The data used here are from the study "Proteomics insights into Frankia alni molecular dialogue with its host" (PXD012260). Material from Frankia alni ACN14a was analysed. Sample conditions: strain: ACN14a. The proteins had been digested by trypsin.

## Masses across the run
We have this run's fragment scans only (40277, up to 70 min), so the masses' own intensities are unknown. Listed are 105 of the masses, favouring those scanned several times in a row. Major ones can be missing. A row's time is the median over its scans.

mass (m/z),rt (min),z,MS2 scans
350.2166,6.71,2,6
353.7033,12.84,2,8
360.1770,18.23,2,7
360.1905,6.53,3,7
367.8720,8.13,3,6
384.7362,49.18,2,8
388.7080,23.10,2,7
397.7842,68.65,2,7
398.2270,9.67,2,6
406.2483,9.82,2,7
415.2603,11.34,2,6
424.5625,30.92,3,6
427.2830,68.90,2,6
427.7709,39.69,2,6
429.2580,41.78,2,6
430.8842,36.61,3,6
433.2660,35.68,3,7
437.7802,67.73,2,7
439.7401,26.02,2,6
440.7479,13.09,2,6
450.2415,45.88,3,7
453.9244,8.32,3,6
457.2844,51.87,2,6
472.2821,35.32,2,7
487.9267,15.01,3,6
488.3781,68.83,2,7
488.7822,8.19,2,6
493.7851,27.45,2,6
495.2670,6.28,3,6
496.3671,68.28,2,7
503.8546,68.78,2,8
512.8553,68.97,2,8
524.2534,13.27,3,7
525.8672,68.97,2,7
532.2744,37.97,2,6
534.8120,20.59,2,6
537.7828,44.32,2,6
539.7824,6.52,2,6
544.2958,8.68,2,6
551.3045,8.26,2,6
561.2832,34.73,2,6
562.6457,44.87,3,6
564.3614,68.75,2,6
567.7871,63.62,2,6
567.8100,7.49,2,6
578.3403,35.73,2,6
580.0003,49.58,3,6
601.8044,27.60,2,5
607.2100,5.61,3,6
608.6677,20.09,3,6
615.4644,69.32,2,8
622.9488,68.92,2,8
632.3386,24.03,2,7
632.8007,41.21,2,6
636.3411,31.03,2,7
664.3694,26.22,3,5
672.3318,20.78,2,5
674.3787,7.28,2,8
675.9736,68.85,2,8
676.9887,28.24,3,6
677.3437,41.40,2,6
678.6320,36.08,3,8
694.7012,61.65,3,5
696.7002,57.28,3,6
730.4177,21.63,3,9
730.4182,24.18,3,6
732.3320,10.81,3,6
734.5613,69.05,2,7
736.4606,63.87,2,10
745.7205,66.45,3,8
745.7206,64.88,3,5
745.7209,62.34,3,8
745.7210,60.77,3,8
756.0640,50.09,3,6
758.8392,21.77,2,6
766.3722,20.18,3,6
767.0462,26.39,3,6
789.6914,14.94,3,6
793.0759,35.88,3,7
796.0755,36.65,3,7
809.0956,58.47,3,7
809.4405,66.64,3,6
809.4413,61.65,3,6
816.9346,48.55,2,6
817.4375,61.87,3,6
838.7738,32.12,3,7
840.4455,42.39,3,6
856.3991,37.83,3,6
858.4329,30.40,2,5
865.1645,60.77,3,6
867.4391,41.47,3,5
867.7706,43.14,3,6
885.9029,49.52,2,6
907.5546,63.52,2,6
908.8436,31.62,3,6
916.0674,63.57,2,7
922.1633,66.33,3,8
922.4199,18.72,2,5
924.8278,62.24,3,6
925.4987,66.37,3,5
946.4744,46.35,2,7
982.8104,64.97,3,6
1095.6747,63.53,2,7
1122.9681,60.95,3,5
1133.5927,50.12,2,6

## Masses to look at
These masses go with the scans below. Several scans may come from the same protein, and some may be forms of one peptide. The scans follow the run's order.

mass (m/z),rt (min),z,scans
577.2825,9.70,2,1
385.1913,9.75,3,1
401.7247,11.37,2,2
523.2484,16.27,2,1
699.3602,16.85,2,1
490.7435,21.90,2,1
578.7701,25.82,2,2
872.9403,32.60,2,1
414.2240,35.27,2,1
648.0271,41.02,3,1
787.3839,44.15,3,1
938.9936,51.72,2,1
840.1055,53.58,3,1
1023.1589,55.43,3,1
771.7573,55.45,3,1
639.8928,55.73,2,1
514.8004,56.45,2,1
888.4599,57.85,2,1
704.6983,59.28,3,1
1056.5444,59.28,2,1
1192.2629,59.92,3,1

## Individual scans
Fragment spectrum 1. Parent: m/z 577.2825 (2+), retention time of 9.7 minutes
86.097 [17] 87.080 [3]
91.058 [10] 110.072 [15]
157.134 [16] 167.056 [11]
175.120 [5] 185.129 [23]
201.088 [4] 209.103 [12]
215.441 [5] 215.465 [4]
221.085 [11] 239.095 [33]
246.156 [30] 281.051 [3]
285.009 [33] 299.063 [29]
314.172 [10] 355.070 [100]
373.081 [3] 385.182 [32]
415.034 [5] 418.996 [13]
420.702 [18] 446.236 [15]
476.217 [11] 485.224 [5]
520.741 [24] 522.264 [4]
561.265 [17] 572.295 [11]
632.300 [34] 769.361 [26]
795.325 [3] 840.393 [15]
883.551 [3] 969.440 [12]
Ranked matches:
- IAEAHADAEAR | 99%
From: Uncharacterized protein (FRAAL3687, Q0RJI2)
Ions assigned: y6 at 632.300 | y7^2 at 385.182 | y2 at 246.156 | y7 at 769.361 | y10^2 at 520.741 | b2 at 185.129 | y8^2 at 420.702 | imm(L/I) at 86.097 | y5 at 561.265 | a2 at 157.134 | imm(H) at 110.072 | y4 at 446.236 | y8 at 840.393 | y9 at 969.440 | int. AH at 209.103 | y9-H2O^2 at 476.217 | b3 at 314.172 | y1 at 175.120 | y9^2 at 485.224 | b5 at 522.264 | int. AE at 201.088

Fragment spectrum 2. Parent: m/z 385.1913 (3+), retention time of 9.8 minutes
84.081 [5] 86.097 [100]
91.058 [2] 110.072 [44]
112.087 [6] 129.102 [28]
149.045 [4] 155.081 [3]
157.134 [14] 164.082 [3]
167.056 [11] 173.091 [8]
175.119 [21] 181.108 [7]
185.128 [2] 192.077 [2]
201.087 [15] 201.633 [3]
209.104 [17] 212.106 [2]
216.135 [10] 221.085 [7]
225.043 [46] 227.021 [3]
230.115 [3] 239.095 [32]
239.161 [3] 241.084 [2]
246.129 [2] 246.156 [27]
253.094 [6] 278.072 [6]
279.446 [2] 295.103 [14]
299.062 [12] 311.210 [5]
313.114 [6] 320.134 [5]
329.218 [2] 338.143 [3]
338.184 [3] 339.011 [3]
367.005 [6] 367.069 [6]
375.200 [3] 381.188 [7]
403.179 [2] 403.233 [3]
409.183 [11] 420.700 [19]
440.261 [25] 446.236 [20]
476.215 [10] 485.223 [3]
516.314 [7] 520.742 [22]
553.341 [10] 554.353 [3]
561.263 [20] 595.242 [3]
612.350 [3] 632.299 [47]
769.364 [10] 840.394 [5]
The same neutral mass as scan 1, at another charge and at about the same time. Recurring here: that scan's y4, y5, y6, y7, y8, y8^2, y9^2 and y10^2.
Ranked matches:
- IAEAHADAEAR | 99%
From: Uncharacterized protein (FRAAL3687, Q0RJI2)
Ions assigned: imm(L/I) at 86.097 | y6 at 632.299 | imm(H) at 110.072 | y2 at 246.156 | y10^2 at 520.742 | y1 at 175.119 | y5 at 561.263 | y4 at 446.236 | y8^2 at 420.700 | int. AH at 209.104 | int. AE at 201.087 | a2 at 157.134 | int. AEAH at 409.183 | y7 at 769.364 | y9-H2O^2 at 476.215 | int. AE-CO at 173.091 | int. AH-CO at 181.108 | imm(R-NH3) at 112.087 | int. EAH-H2O at 320.134 | y8 at 840.394 | y9^2 at 485.223 | y3 at 375.200 | int. EAH at 338.143 | b2 at 185.128

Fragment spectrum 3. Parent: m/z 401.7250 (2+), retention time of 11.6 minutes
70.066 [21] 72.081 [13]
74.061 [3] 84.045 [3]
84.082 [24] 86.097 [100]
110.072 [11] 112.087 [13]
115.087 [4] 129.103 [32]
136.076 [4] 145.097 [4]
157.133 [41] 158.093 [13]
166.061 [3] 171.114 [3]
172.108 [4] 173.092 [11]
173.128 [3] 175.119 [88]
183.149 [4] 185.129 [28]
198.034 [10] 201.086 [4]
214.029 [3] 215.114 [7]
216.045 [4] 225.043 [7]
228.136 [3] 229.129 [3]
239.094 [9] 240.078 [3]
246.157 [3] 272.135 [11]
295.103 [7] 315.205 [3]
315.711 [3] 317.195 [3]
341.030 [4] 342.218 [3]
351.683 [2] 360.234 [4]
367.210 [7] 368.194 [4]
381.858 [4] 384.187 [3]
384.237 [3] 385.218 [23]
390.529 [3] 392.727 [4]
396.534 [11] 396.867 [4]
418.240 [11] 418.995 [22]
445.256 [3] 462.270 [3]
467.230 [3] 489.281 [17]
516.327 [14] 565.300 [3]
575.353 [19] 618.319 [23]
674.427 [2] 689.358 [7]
Ranked matches:
- LAEATAAR | 99%
From: Uncharacterized protein (FRAAL3687, Q0RJI2)
Ions assigned: imm(L/I) at 86.097 | y1 at 175.119 | a2 at 157.133 | b2 at 185.129 | y6 at 618.319 | y5 at 489.281 | imm(R-NH3) at 112.087 | y1-NH3 at 158.093 | y4 at 418.240 | int. AT at 173.092 | y7 at 689.358 | int. AE at 201.086 | int. AT-CO at 145.097 | precursor-H2O^2 at 392.727 | imm(E-H2O) at 84.045 | y2-NH3 at 229.129 | y2 at 246.157 | y3 at 317.195 | imm(T) at 74.061

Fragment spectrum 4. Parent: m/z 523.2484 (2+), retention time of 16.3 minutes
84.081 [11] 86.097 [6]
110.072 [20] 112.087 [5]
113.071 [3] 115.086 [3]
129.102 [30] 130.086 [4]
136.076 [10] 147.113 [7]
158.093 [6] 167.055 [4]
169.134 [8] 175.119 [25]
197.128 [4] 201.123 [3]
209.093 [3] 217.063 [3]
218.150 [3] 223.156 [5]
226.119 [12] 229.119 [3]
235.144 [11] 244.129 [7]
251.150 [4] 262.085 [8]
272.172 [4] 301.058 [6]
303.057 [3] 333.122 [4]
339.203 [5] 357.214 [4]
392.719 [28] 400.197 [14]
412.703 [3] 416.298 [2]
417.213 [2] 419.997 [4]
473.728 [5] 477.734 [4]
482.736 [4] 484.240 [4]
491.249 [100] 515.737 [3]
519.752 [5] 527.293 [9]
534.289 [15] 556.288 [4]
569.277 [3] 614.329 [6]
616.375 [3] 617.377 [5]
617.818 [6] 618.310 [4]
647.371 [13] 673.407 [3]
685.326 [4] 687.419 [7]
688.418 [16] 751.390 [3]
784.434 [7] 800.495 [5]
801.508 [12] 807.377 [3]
Ranked matches:
- GM[Oxidation]REFYAR | 60%
From: AIM24 family protein (FRAAL4475, Q0RHB4), if the peptide is right
Ions assigned: precursor-CH4SO^2 at 491.249 | y1 at 175.119 | imm(Y) at 136.076 | y1-NH3 at 158.093 | imm(R-NH3) at 112.087 | y4 at 556.288 | y5 at 685.326 | b7-CH4SO at 807.377 | y6-NH3^2 at 412.703
Likely co-fragmented peptide: DKLAAELRK/2 at m/z 522.31, with y1 at 147.113 | b2 at 244.129 | b3 at 357.214 | y3 at 416.298 | y5 at 616.375 | y6 at 687.419 | y7 at 800.495

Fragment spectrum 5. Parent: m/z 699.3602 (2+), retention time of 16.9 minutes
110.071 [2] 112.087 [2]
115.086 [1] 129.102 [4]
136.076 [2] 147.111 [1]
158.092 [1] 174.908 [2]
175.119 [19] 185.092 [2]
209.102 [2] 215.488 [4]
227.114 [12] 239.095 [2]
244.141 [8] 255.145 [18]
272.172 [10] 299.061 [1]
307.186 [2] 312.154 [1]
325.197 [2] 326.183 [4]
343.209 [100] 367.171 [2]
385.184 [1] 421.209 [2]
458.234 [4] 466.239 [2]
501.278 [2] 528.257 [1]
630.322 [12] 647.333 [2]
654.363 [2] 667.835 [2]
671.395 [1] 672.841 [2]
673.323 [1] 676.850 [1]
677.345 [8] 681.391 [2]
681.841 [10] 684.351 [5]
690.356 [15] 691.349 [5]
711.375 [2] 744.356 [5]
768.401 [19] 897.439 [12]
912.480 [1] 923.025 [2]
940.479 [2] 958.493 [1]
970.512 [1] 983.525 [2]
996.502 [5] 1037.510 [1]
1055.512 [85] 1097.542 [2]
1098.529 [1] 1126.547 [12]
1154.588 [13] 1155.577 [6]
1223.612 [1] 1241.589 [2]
Ranked matches:
- SRGTVEGGPVDAPR | 99%
From: Lysine--tRNA ligase (lysS, Q0RPT6)
Ions assigned: y3 at 343.209 | b11 at 1055.512 | y8 at 768.401 | y1 at 175.119 | y2-NH3 at 255.145 | precursor-H2O^2 at 690.356 | y12 at 1154.588 | b2-NH3 at 227.114 | b12 at 1126.547 | y9 at 897.439 | b6 at 630.322 | y2 at 272.172 | b2 at 244.141 | y10 at 996.502 | b8 at 744.356 | y3-NH3 at 326.183 | y4 at 458.234 | y6 at 654.363 | imm(R-NH3) at 112.087 | y11 at 1097.542 | y7 at 711.375 | b9^2 at 421.209 | y13-NH3^2 at 647.333 | b5 at 501.278 | b10 at 940.479 | y3-H2O at 325.197 | b11-H2O at 1037.510 | b11^2 at 528.257 | b4-NH3 at 385.184 | int. PVD at 312.154 | y1-NH3 at 158.092 | b13 at 1223.612

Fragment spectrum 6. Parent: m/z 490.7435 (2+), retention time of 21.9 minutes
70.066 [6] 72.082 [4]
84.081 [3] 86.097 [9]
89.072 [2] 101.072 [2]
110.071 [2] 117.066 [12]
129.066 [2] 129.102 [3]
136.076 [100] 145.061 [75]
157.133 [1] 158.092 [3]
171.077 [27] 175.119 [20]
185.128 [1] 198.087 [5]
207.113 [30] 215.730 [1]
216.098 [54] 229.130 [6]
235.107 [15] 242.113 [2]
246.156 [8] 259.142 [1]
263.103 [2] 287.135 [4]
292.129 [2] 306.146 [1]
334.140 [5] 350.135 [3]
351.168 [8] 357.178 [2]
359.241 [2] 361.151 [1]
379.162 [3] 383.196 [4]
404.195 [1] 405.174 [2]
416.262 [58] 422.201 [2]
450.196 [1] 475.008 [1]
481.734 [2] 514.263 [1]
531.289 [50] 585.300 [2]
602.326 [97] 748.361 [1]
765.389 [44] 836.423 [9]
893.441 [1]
Ranked matches:
- SGAYADGIAR | 99%
From: Lysine--tRNA ligase (lysS, Q0RPT6)
Ions assigned: imm(Y) at 136.076 | y6 at 602.326 | b2 at 145.061 | y4 at 416.262 | b3 at 216.098 | y5 at 531.289 | y7 at 765.389 | int. AY-CO at 207.113 | y1 at 175.119 | int. AY at 235.107 | a2 at 117.066 | imm(L/I) at 86.097 | y8 at 836.423 | y2 at 246.156 | a4 at 351.168 | y2-NH3 at 229.130 | b3-H2O at 198.087 | y7^2 at 383.196 | int. YAD at 350.135 | b4 at 379.162 | y1-NH3 at 158.092 | y6-NH3 at 585.300 | a5 at 422.201 | precursor-H2O^2 at 481.734 | int. GAY at 292.129 | int. ADGI at 357.178 | y3 at 359.241 | int. GA at 129.066 | int. GA-CO at 101.072 | int. IA at 185.128 | b5 at 450.196 | y9 at 893.441 | b4-H2O at 361.151 | int. AYA at 306.146 | int. IA-CO at 157.133 | y5-NH3 at 514.263 | y7-NH3 at 748.361

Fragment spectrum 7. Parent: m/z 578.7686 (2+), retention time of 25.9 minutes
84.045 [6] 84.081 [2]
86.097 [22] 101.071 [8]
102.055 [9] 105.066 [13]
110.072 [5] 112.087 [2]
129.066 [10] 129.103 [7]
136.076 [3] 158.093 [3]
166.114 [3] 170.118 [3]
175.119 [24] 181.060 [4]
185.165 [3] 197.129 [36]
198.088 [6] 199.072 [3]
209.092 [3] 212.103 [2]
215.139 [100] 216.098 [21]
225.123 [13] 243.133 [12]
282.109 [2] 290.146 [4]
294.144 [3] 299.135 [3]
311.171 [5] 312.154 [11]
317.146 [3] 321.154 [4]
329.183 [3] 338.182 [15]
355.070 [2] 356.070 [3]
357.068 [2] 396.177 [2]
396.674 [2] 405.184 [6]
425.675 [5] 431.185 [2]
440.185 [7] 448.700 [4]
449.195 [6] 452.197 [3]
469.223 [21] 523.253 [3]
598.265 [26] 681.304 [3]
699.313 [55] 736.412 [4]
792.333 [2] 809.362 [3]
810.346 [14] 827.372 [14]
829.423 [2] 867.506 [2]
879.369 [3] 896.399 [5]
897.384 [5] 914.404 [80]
Ranked matches:
- EISQTEMYR | 99%
From: Lysine--tRNA ligase (lysS, Q0RPT6)
Ions assigned: a2 at 215.139 | y7 at 914.404 | y5 at 699.313 | y4 at 598.265 | y1 at 175.119 | imm(L/I) at 86.097 | int. SQ at 216.098 | y3 at 469.223 | y2 at 338.182 | y6 at 827.372 | y6-NH3 at 810.346 | b2-H2O at 225.123 | b2 at 243.133 | b3-H2O at 312.154 | a1 at 102.055 | imm(Q) at 101.071 | y6-H2O^2 at 405.184 | int. SQ-H2O at 198.088 | y7-NH3^2 at 449.195 | imm(E-H2O) at 84.045 | y7-NH3 at 897.384 | y7-H2O at 896.399 | int. ISQ-H2O at 311.171 | y7-H2O^2 at 448.700 | y2-NH3 at 321.154 | int. ISQ at 329.183 | y6-H2O at 809.362 | imm(Y) at 136.076 | int. SQT at 317.146 | int. SQT-H2O at 299.135 | y5-H2O at 681.304 | y3-NH3 at 452.197 | y1-NH3 at 158.093 | imm(R-NH3) at 112.087

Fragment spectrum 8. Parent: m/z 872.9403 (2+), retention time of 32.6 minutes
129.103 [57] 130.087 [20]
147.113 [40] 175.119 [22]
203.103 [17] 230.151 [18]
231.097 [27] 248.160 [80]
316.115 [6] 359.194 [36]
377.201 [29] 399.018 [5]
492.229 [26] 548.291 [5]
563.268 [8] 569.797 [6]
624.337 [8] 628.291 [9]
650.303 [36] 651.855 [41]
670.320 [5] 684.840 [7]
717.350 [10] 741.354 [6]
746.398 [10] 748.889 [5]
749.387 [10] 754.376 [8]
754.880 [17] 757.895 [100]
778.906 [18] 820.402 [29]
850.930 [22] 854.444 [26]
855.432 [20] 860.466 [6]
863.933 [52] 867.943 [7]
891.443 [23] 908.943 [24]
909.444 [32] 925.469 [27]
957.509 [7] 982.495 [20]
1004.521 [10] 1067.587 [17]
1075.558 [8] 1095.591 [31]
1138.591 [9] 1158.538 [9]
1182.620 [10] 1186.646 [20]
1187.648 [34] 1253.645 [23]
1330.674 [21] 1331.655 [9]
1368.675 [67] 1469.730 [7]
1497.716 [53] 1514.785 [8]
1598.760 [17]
Ranked matches:
- TEPDRAALAGLSADETK | 99%
From: Lysine--tRNA ligase (lysS, Q0RPT6)
Ions assigned: y15^2 at 757.895 | y2 at 248.160 | b14 at 1368.675 | y1-H2O at 129.103 | b15 at 1497.716 | precursor-H2O^2 at 863.933 | y13^2 at 651.855 | y1 at 147.113 | y6 at 650.303 | y3-H2O at 359.194 | b11 at 1095.591 | y3 at 377.201 | y8 at 820.402 | b2 at 231.097 | b9 at 925.469 | y4 at 492.229 | b8 at 854.444 | b13 at 1253.645 | y9 at 891.443 | y1-NH3 at 130.087 | b10 at 982.495 | y2-H2O at 230.151 | a2 at 203.103 | a11 at 1067.587 | b16 at 1598.760 | b12 at 1182.620 | y15-NH3^2 at 749.387 | y10 at 1004.521 | y11 at 1075.558 | y5 at 563.268 | y15 at 1514.785 | a15 at 1469.730 | b14^2 at 684.840 | b7 at 741.354 | int. ADE at 316.115 | b6 at 670.320 | y15-H2O^2 at 748.889 | b11^2 at 548.291

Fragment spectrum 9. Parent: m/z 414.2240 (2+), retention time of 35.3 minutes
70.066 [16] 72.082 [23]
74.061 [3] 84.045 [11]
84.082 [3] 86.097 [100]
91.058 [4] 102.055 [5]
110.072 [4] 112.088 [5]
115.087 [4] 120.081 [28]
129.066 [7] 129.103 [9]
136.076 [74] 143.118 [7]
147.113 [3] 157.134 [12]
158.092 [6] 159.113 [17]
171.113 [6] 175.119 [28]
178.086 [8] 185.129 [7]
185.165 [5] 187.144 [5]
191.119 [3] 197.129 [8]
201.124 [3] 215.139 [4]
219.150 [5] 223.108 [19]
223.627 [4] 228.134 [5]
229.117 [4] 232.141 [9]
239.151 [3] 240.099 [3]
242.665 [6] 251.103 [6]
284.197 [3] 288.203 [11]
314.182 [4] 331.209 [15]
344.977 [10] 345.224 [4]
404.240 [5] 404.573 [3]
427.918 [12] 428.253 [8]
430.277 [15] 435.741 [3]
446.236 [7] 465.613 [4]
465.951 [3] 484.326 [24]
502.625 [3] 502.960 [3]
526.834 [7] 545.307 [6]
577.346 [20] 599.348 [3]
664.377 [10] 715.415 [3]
Ranked matches:
- YSFVGVR | 99%
From: Lysine--tRNA ligase (lysS, Q0RPT6)
Ions assigned: imm(Y) at 136.076 | imm(F) at 120.081 | y1 at 175.119 | imm(V) at 72.082 | y5 at 577.346 | a2 at 223.108 | y3 at 331.209 | y4 at 430.277 | y6 at 664.377 | b2 at 251.103 | y1-NH3 at 158.092 | imm(R-NH3) at 112.088 | y3-NH3 at 314.182

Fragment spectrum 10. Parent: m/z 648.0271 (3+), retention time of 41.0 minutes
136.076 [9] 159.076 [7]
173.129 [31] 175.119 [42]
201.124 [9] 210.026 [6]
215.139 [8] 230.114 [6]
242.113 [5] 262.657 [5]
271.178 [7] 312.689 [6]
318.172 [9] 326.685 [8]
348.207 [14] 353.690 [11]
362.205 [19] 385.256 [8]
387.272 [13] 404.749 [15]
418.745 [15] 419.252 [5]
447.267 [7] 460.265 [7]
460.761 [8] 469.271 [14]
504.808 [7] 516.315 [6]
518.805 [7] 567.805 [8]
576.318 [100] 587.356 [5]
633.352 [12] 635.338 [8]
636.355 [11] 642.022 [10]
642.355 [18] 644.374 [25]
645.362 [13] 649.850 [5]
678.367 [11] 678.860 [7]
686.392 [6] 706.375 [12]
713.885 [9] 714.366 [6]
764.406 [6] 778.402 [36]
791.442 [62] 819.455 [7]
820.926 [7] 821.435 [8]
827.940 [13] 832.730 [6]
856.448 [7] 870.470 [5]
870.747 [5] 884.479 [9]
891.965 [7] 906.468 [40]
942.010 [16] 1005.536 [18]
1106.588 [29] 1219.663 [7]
Ranked matches:
- RRPNQAITVDFGAEVLR | 99%
From: Lysine--tRNA ligase (lysS, Q0RPT6)
Ions assigned: b10^2 at 576.318 | y7 at 791.442 | y1 at 175.119 | y8 at 906.468 | b14^2 at 778.402 | int. TV-CO at 173.129 | y10 at 1106.588 | y6 at 644.374 | b6^2 at 362.205 | y9 at 1005.536 | precursor-NH3^3 at 642.355 | b7^2 at 418.745 | b8^2 at 469.271 | y3 at 387.272 | b15^2 at 827.940 | b6-NH3 at 706.375 | b12^2 at 678.367 | b6-NH3^2 at 353.690 | precursor-H2O^3 at 642.022 | b16^2 at 884.479 | int. TV at 201.124 | b13^2 at 713.885 | b5-NH3^2 at 318.172 | b10-NH3^2 at 567.805 | b5-NH3 at 635.338 | b5^2 at 326.685 | b8-NH3^2 at 460.761 | int. IT at 215.139 | b9^2 at 518.805 | b8-H2O^2 at 460.265 | b7-NH3 at 819.455 | y11 at 1219.663 | y2-NH3 at 271.178 | y4 at 516.315 | b4^2 at 262.657 | y5 at 587.356 | b11^2 at 649.850

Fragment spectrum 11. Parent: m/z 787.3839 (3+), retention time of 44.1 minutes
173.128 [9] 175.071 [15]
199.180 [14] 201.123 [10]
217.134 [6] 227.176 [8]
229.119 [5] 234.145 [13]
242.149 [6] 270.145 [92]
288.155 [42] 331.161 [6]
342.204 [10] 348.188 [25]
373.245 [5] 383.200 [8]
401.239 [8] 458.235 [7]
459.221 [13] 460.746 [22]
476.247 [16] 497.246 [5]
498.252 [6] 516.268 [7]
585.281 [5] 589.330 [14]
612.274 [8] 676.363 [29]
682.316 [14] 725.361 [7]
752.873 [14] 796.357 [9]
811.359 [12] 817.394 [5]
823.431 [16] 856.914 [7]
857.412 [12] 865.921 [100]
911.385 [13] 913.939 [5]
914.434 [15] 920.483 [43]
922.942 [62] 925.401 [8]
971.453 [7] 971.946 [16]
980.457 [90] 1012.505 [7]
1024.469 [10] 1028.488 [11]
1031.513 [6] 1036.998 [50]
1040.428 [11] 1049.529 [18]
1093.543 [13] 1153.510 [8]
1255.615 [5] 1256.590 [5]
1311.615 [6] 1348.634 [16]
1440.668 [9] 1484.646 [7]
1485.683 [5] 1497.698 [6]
Ranked matches:
- SSLLDNPERPSDEPFSLQNSK | 99%
From: AIM24 family protein (FRAAL4475, Q0RHB4)
Ions assigned: y15^2 at 865.921 | b3-H2O at 270.145 | y17^2 at 980.457 | y16^2 at 922.942 | y18^2 at 1036.998 | y8 at 920.483 | b3 at 288.155 | y6 at 676.363 | y3 at 348.188 | y8^2 at 460.746 | y9 at 1049.529 | y12 at 1348.634 | y4 at 476.247 | y17-NH3^2 at 971.946 | y7 at 823.431 | y16-NH3^2 at 914.434 | b2 at 175.071 | y13^2 at 752.873 | int. LL-CO at 199.180 | y5 at 589.330 | int. PERPSD at 682.316 | y2 at 234.145 | y4-NH3 at 459.221 | y19^2 at 1093.543 | y15-NH3^2 at 857.412 | y18-NH3^2 at 1028.488 | int. LLD at 342.204 | int. SL at 201.123 | int. SL-CO at 173.128 | b13 at 1440.668 | int. LL at 227.176 | b4 at 401.239 | y4-H2O at 458.235 | b9 at 1012.505 | y15-H2O^2 at 856.914 | y17-H2O^2 at 971.453 | b5 at 516.268 | y3-NH3 at 331.161 | int. LQ at 242.149 | b12 at 1311.615 | y9-H2O at 1031.513 | b5-H2O at 498.252 | a4 at 373.245 | int. NPER at 497.246 | y16-H2O^2 at 913.939 | y14^2 at 817.394 | int. LD at 229.119

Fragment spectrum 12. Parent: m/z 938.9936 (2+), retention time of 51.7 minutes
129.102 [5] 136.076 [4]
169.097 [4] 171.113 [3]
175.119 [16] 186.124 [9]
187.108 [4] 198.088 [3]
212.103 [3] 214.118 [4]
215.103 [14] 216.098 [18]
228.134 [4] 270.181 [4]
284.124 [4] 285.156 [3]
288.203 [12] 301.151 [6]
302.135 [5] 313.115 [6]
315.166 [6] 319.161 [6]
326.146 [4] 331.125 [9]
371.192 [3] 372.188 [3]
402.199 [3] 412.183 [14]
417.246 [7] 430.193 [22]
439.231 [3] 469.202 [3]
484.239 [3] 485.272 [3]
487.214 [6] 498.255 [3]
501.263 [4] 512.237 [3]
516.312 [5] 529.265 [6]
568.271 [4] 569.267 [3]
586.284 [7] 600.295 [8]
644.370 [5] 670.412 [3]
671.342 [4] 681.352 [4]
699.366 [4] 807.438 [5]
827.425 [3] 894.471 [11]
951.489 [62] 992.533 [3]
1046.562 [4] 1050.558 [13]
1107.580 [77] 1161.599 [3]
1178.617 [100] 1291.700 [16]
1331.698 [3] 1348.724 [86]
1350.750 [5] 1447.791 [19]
Ranked matches:
- VDSQVGIAGVGSYQVELR | 99%
From: AIM24 family protein (FRAAL4475, Q0RHB4)
Ions assigned: y11 at 1178.617 | y13 at 1348.724 | y10 at 1107.580 | y8 at 951.489 | b4 at 430.193 | y14 at 1447.791 | int. SQ at 216.098 | y1 at 175.119 | y12 at 1291.700 | b2 at 215.103 | b4-H2O at 412.183 | y9 at 1050.558 | y2 at 288.203 | y7 at 894.471 | int. DSQ at 331.125 | b6 at 586.284 | y3 at 417.246 | int. GVGS at 301.151 | b5 at 529.265 | int. SQV at 315.166 | int. DSQ-H2O at 313.115 | y6 at 807.438 | y4 at 516.312 | y5 at 644.370 | b3 at 302.135 | a2 at 187.108 | b3-H2O at 284.124 | int. VGI at 270.181 | b7-H2O at 681.352 | b7 at 699.366 | int. GVG at 214.118 | int. QV at 228.134 | a5 at 501.263 | imm(Y) at 136.076 | b6-H2O at 568.271 | b9 at 827.425 | y13-NH3 at 1331.698 | int. GI at 171.113 | y11-NH3 at 1161.599 | int. SQVG at 372.188 | int. SQ-H2O at 198.088 | a4 at 402.199 | int. QVG at 285.156 | b5-NH3 at 512.237

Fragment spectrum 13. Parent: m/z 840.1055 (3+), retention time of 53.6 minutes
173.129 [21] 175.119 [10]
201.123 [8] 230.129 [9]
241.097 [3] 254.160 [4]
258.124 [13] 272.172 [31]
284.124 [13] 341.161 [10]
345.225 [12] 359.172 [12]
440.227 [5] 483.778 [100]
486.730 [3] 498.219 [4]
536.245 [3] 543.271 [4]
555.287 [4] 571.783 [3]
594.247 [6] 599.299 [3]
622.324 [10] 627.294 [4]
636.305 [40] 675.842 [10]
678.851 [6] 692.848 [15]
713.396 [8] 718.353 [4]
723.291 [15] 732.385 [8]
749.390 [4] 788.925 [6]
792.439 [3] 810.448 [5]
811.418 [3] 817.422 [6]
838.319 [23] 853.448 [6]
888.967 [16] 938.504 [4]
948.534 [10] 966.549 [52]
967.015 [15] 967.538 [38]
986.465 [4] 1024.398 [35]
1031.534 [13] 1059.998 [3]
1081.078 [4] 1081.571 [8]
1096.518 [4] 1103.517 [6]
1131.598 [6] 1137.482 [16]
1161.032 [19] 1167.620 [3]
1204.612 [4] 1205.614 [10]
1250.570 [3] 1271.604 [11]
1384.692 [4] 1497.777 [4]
Ranked matches: no reliable match

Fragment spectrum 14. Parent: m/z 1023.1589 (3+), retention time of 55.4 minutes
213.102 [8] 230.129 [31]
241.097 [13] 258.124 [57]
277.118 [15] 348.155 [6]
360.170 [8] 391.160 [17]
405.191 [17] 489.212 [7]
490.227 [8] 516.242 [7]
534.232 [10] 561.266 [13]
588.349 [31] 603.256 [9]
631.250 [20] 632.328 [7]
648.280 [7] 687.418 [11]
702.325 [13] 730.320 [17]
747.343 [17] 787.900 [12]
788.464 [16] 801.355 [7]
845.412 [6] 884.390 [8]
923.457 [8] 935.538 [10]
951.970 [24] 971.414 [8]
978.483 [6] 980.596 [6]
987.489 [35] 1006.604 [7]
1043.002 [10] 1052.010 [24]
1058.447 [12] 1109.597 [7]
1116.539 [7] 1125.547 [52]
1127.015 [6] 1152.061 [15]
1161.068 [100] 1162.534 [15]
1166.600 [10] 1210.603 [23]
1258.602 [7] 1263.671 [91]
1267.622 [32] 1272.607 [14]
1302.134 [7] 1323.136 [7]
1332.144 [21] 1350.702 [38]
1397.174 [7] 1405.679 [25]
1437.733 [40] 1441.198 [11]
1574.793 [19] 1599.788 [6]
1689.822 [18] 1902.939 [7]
Ranked matches:
- WAFENVAFEAGGVDHSSPGSSFTVGGSIVR | 99%
From: Lysine--tRNA ligase (lysS, Q0RPT6)
Ions assigned: y24^2 at 1161.068 | y13 at 1263.671 | b2 at 258.124 | y23^2 at 1125.547 | y15 at 1437.733 | y14 at 1350.702 | y21^2 at 987.489 | y26^2 at 1267.622 | a2 at 230.129 | y6 at 588.349 | y28^2 at 1405.679 | y20^2 at 951.970 | y22^2 at 1052.010 | y25^2 at 1210.603 | y27^2 at 1332.144 | b5-NH3 at 631.250 | y16 at 1574.793 | y17 at 1689.822 | b3 at 405.191 | b6 at 747.343 | b6-NH3 at 730.320 | int. FEN at 391.160 | y8 at 788.464 | int. FE at 277.118 | y24-H2O^2 at 1152.061 | y16^2 at 787.900 | b21-NH3^2 at 1058.447 | y7 at 687.418 | y29^2 at 1441.198 | y22-H2O^2 at 1043.002 | y9 at 935.538 | b4 at 534.232 | y12 at 1166.600 | y19^2 at 923.457 | int. FENV at 490.227 | b19-NH3^2 at 971.414 | y20 at 1902.939 | b7-NH3 at 801.355 | y11 at 1109.597 | y23-H2O^2 at 1116.539 | b5 at 648.280 | y27-H2O^2 at 1323.136 | y26-H2O^2 at 1258.602 | y28-NH3^2 at 1397.174 | y17^2 at 845.412 | int. AFE at 348.155 | y21-H2O^2 at 978.483

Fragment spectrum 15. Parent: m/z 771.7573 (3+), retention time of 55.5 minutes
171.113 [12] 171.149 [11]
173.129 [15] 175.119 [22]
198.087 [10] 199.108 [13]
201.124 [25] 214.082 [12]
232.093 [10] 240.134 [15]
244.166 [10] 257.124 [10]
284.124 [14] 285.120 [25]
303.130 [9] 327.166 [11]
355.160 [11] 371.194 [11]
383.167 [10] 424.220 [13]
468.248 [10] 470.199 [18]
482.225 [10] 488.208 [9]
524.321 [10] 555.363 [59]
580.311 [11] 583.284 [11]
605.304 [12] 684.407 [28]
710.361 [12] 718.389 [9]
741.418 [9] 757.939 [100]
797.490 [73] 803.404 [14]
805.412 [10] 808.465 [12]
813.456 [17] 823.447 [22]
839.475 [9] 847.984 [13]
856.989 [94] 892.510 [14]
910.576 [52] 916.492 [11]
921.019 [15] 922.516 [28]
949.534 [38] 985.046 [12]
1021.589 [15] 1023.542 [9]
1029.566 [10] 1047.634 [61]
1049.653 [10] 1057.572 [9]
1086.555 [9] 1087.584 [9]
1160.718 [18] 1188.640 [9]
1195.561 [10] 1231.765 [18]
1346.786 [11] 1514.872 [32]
Ranked matches:
- LSGSAGGAPTPADALHILEPAIVR | 99%
From: Lysine--tRNA ligase (lysS, Q0RPT6)
Ions assigned: y14^2 at 757.939 | y16^2 at 856.989 | y7 at 797.490 | y9 at 1047.634 | y5 at 555.363 | y8 at 910.576 | y19^2 at 949.534 | y14 at 1514.872 | y6 at 684.407 | b2 at 201.124 | y1 at 175.119 | y11 at 1231.765 | y10 at 1160.718 | y18^2 at 921.019 | a2 at 173.129 | b3-H2O at 240.134 | y17^2 at 892.510 | int. PAD at 284.124 | y16-H2O^2 at 847.984 | int. PT at 199.108 | y20^2 at 985.046 | int. PADALH at 605.304 | int. SGS-H2O at 214.082 | y15^2 at 808.465 | int. PT-CO at 171.113 | b4-H2O at 327.166 | int. PADA at 355.160 | y12 at 1346.786 | b8-H2O at 583.284 | int. ADAL at 371.194 | y9^2 at 524.321 | int. SGS at 232.093 | int. PADAL at 468.248 | int. AGGA at 257.124 | int. PTPAD at 482.225 | int. SGSA at 303.130

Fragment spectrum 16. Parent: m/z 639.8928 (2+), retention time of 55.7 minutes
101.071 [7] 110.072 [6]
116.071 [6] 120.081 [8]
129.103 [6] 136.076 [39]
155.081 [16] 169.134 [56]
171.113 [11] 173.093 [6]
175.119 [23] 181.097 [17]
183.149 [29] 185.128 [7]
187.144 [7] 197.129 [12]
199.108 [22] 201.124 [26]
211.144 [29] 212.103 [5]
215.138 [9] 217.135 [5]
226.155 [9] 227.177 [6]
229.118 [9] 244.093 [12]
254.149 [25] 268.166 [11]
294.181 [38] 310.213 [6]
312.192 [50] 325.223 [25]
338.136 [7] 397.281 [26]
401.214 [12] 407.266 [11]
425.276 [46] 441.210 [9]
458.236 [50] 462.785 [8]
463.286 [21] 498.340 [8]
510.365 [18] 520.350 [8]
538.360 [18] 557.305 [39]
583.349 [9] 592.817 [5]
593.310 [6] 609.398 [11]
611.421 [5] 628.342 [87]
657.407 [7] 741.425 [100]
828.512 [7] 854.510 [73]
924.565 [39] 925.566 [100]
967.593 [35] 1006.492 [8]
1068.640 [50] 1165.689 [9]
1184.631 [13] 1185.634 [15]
Ranked matches:
- LPTLLLAVGPER | 99%
From: Lysine--tRNA ligase (lysS, Q0RPT6)
Ions assigned: y7 at 741.425 | y6 at 628.342 | y8 at 854.510 | b3 at 312.192 | y4 at 458.236 | y10 at 1068.640 | b4 at 425.276 | y5 at 557.305 | b3-H2O at 294.181 | y9 at 967.593 | a2 at 183.149 | b2 at 211.144 | a4 at 397.281 | int. VGP at 254.149 | y1 at 175.119 | int. PT at 199.108 | a5 at 510.365 | b5 at 538.360 | int. PT-H2O at 181.097 | int. GP at 155.081 | int. TL-H2O at 197.129 | y3 at 401.214 | int. PTLLLA at 609.398 | int. AV at 171.113 | b4-H2O at 407.266 | y11 at 1165.689 | int. TL at 215.138 | y11^2 at 583.349 | y4-NH3 at 441.210 | b5-H2O at 520.350 | int. LA at 185.128 | int. TL-CO at 187.144 | int. LL at 227.177

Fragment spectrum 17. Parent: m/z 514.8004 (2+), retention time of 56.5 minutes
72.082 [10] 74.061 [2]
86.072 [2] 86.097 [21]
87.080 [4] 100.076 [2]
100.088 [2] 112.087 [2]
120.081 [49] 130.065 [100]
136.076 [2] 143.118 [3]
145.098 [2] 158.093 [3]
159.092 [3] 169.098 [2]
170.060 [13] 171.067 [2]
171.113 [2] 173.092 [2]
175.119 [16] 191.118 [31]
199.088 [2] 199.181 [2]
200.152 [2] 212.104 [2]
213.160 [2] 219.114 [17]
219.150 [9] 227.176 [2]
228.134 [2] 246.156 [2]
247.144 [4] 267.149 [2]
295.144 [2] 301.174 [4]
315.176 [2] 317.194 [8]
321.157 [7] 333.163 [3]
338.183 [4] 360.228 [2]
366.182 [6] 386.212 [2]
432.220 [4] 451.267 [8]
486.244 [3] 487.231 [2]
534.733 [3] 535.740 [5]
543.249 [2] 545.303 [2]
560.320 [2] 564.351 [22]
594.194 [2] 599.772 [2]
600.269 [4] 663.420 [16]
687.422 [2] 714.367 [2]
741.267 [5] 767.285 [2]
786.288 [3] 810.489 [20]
Ranked matches:
- AFFVLIYR | 99%
From: Lysine--tRNA ligase (lysS, Q0RPT6)
Ions assigned: imm(F) at 120.081 | a2 at 191.118 | y4 at 564.351 | imm(L/I) at 86.097 | y6 at 810.489 | b2 at 219.114 | y1 at 175.119 | y5 at 663.420 | imm(V) at 72.082 | int. FV-CO at 219.150 | y3 at 451.267 | y2-NH3 at 321.157 | b3 at 366.182 | y2 at 338.183 | int. FV at 247.144 | y1-NH3 at 158.093 | int. FVL at 360.228 | int. FF-CO at 267.149 | int. FF at 295.144 | imm(Y) at 136.076 | int. VL at 213.160 | int. LI at 227.176 | b5-H2O at 560.320 | imm(R-NH3) at 112.087 | int. LI-CO at 199.181

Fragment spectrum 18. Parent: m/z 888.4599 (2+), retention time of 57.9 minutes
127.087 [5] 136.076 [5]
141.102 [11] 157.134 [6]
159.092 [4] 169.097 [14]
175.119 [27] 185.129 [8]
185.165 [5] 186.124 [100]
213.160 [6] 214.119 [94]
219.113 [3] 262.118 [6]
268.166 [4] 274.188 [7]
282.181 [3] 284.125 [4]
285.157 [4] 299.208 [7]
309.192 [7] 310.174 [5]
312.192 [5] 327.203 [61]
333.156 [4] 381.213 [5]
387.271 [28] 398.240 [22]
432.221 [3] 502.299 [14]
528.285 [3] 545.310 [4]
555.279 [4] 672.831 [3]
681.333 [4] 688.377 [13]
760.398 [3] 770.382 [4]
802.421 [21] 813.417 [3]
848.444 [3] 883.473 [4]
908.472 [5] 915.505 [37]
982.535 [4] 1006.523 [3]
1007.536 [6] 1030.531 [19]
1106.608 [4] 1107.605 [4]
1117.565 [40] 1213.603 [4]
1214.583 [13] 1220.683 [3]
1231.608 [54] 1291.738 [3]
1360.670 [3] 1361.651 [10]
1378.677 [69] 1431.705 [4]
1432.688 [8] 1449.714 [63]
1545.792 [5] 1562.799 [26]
Ranked matches:
- NVLAFNSDLNWDLVR | 99%
From: AIM24 family protein (FRAAL4475, Q0RHB4)
Ions assigned: a2 at 186.124 | b2 at 214.119 | y11 at 1378.677 | y12 at 1449.714 | b3 at 327.203 | y10 at 1231.608 | y9 at 1117.565 | y7 at 915.505 | y3 at 387.271 | y1 at 175.119 | y13 at 1562.799 | b4 at 398.240 | y6 at 802.421 | y8 at 1030.531 | y4 at 502.299 | y10-NH3 at 1214.583 | y5 at 688.377 | y11-NH3 at 1361.651 | int. LA at 185.129 | y12-NH3 at 1432.688 | a3 at 299.208 | y2 at 274.188 | b3-H2O at 309.192 | int. LA-CO at 157.134 | int. FN at 262.118 | int. VL at 213.160 | int. VL-CO at 185.165 | b3-NH3 at 310.174 | b4-NH3 at 381.213 | int. AFN at 333.156 | imm(W) at 159.092 | b5 at 545.310 | y10-H2O at 1213.603 | y12-H2O at 1431.705 | y11-NH3^2 at 681.333 | int. AF at 219.113 | b5-NH3 at 528.285 | y11-H2O at 1360.670

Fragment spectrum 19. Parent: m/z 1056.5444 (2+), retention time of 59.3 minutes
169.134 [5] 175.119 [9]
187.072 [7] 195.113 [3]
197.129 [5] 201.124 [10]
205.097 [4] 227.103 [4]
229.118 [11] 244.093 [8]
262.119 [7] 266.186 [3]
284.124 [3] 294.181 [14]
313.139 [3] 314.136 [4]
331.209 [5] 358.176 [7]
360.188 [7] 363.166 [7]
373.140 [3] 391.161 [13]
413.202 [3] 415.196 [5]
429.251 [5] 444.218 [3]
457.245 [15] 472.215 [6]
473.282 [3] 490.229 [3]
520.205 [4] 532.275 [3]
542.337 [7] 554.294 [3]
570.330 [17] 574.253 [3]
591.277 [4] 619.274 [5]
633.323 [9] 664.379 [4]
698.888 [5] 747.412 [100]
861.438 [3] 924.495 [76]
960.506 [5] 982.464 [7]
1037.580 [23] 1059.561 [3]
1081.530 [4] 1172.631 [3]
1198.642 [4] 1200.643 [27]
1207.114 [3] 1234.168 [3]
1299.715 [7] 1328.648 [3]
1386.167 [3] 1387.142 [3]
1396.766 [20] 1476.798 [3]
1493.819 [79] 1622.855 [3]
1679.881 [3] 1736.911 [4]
Compared with scan 9, the neutral mass is about 1284.64 Da heavier. Shared peaks include that scan's y1, y3 and y6.
Ranked matches:
- EVFGGEPPVYLPYSFVGVR | 99%
From: Lysine--tRNA ligase (lysS, Q0RPT6)
Ions assigned: y13^2 at 747.412 | y13 at 1493.819 | y8 at 924.495 | y10 at 1200.643 | y9 at 1037.580 | y12 at 1396.766 | int. PPVYL at 570.330 | int. PPVY at 457.245 | int. PPV at 294.181 | int. FGGE at 391.161 | b2 at 229.118 | a2 at 201.124 | y1 at 175.119 | int. GGE at 244.093 | b3-H2O at 358.176 | int. FGG at 262.119 | int. GE at 187.072 | y11 at 1299.715 | b5-H2O at 472.215 | int. PV at 197.129 | int. PV-CO at 169.134 | b4-H2O at 415.196 | b6 at 619.274 | y3 at 331.209 | y12^2 at 698.888 | int. EP at 227.103 | y16 at 1736.911 | y6 at 664.379 | a6 at 591.277 | int. FG at 205.097 | y13-NH3 at 1476.798 | y15 at 1679.881 | int. PP at 195.113 | b5 at 490.229 | y14 at 1622.855 | int. GEP at 284.124

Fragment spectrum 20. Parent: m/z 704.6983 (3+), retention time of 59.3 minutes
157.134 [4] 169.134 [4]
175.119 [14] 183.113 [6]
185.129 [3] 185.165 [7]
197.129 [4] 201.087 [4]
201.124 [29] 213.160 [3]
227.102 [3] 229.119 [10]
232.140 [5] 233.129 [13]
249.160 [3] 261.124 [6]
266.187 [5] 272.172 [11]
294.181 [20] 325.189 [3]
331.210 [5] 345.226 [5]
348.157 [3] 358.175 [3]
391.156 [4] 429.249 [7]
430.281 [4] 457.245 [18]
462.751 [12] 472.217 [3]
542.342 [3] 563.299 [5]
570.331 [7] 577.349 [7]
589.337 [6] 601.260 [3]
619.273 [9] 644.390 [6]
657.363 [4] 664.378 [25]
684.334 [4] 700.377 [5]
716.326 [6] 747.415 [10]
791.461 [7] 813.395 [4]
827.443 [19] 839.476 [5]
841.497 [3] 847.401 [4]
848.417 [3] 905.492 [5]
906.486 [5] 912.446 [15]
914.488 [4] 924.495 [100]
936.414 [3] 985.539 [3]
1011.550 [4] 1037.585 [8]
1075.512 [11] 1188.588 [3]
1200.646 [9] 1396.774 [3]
The same neutral mass as scan 19, at another charge and at about the same time. The peaks in common include that scan's y1, y3, y6, y8, y9, y10, y12 and y13^2.
Ranked matches:
- EVFGGEPPVYLPYSFVGVR | 99%
From: Lysine--tRNA ligase (lysS, Q0RPT6)
Ions assigned: y8 at 924.495 | a2 at 201.124 | y6 at 664.378 | int. PPV at 294.181 | y7 at 827.443 | int. PPVY at 457.245 | b9 at 912.446 | y1 at 175.119 | int. PY-CO at 233.129 | y8^2 at 462.751 | b10 at 1075.512 | b2 at 229.119 | y13^2 at 747.415 | b6 at 619.273 | y10 at 1200.646 | y9 at 1037.585 | y5 at 577.349 | int. PPVYL at 570.331 | b7 at 716.326 | int. PY at 261.124 | y3 at 331.210 | y8-H2O at 906.486 | int. PV-CO at 169.134 | int. PV at 197.129 | y4 at 430.281 | b3-H2O at 358.175 | b6-H2O at 601.260 | int. PYS at 348.157 | b5-H2O at 472.217 | y12 at 1396.774 | b11 at 1188.588 | int. EP at 227.102

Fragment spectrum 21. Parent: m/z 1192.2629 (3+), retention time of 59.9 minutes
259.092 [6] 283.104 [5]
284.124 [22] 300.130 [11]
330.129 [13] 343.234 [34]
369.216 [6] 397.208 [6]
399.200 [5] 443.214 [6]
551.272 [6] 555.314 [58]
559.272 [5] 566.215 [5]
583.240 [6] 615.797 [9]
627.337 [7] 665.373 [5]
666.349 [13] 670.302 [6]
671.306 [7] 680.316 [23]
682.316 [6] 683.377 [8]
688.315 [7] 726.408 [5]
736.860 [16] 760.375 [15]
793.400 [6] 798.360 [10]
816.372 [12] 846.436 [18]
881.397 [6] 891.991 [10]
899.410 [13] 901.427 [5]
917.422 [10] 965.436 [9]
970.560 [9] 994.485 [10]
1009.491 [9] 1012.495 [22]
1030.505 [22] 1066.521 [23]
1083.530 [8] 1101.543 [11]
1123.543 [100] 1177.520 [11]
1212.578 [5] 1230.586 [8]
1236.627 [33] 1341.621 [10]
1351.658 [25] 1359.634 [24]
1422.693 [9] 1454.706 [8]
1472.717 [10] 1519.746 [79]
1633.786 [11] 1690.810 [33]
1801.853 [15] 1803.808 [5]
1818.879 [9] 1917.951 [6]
Ranked matches: not identified

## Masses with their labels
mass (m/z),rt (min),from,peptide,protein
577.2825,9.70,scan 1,IAEAHADAEAR,Uncharacterized protein (Q0RJI2)
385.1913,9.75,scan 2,IAEAHADAEAR,Uncharacterized protein (Q0RJI2)
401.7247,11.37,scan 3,LAEATAAR,Uncharacterized protein (Q0RJI2)
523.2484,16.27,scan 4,GM[Oxidation]REFYAR (uncertain),"AIM24 family protein (Q0RHB4), if the peptide is right"
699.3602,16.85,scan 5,SRGTVEGGPVDAPR,lysS
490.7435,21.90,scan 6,SGAYADGIAR,lysS
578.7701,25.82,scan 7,EISQTEMYR,lysS
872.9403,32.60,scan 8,TEPDRAALAGLSADETK,lysS
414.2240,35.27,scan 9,YSFVGVR,lysS
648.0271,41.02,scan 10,RRPNQAITVDFGAEVLR,lysS
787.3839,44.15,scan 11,SSLLDNPERPSDEPFSLQNSK,AIM24 family protein (Q0RHB4)
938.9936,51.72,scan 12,VDSQVGIAGVGSYQVELR,AIM24 family protein (Q0RHB4)
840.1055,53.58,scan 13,unassigned,-
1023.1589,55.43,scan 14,WAFENVAFEAGGVDHSSPGSSFTVGGSIVR,lysS
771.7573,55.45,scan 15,LSGSAGGAPTPADALHILEPAIVR,lysS
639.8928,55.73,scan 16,LPTLLLAVGPER,lysS
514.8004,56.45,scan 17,AFFVLIYR,lysS
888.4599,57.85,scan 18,NVLAFNSDLNWDLVR,AIM24 family protein (Q0RHB4)
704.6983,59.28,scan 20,EVFGGEPPVYLPYSFVGVR,lysS
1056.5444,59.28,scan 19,EVFGGEPPVYLPYSFVGVR,lysS
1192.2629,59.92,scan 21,unassigned,-

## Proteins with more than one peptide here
- Scans 1, 2 and 3: 2 peptides of Uncharacterized protein (FRAAL3687, Q0RJI2). These scans cover residues 345-363 of its 521 residues.
- Scans 5, 6, 7, 8, 9, 10, 14, 15, 16, 17, 19 and 20: 11 peptides of Lysine--tRNA ligase (lysS, Q0RPT6). These scans cover residues 130-148, 305-353, 358-381, 387-403, 431-444, 522-538, 586-593 and 604-615 of its 625 residues.
- Scans 11, 12 and 18: 3 peptides of AIM24 family protein (FRAAL4475, Q0RHB4). These scans cover residues 93-113 and 200-232 of its 378 residues. Scan 4 may belong here too.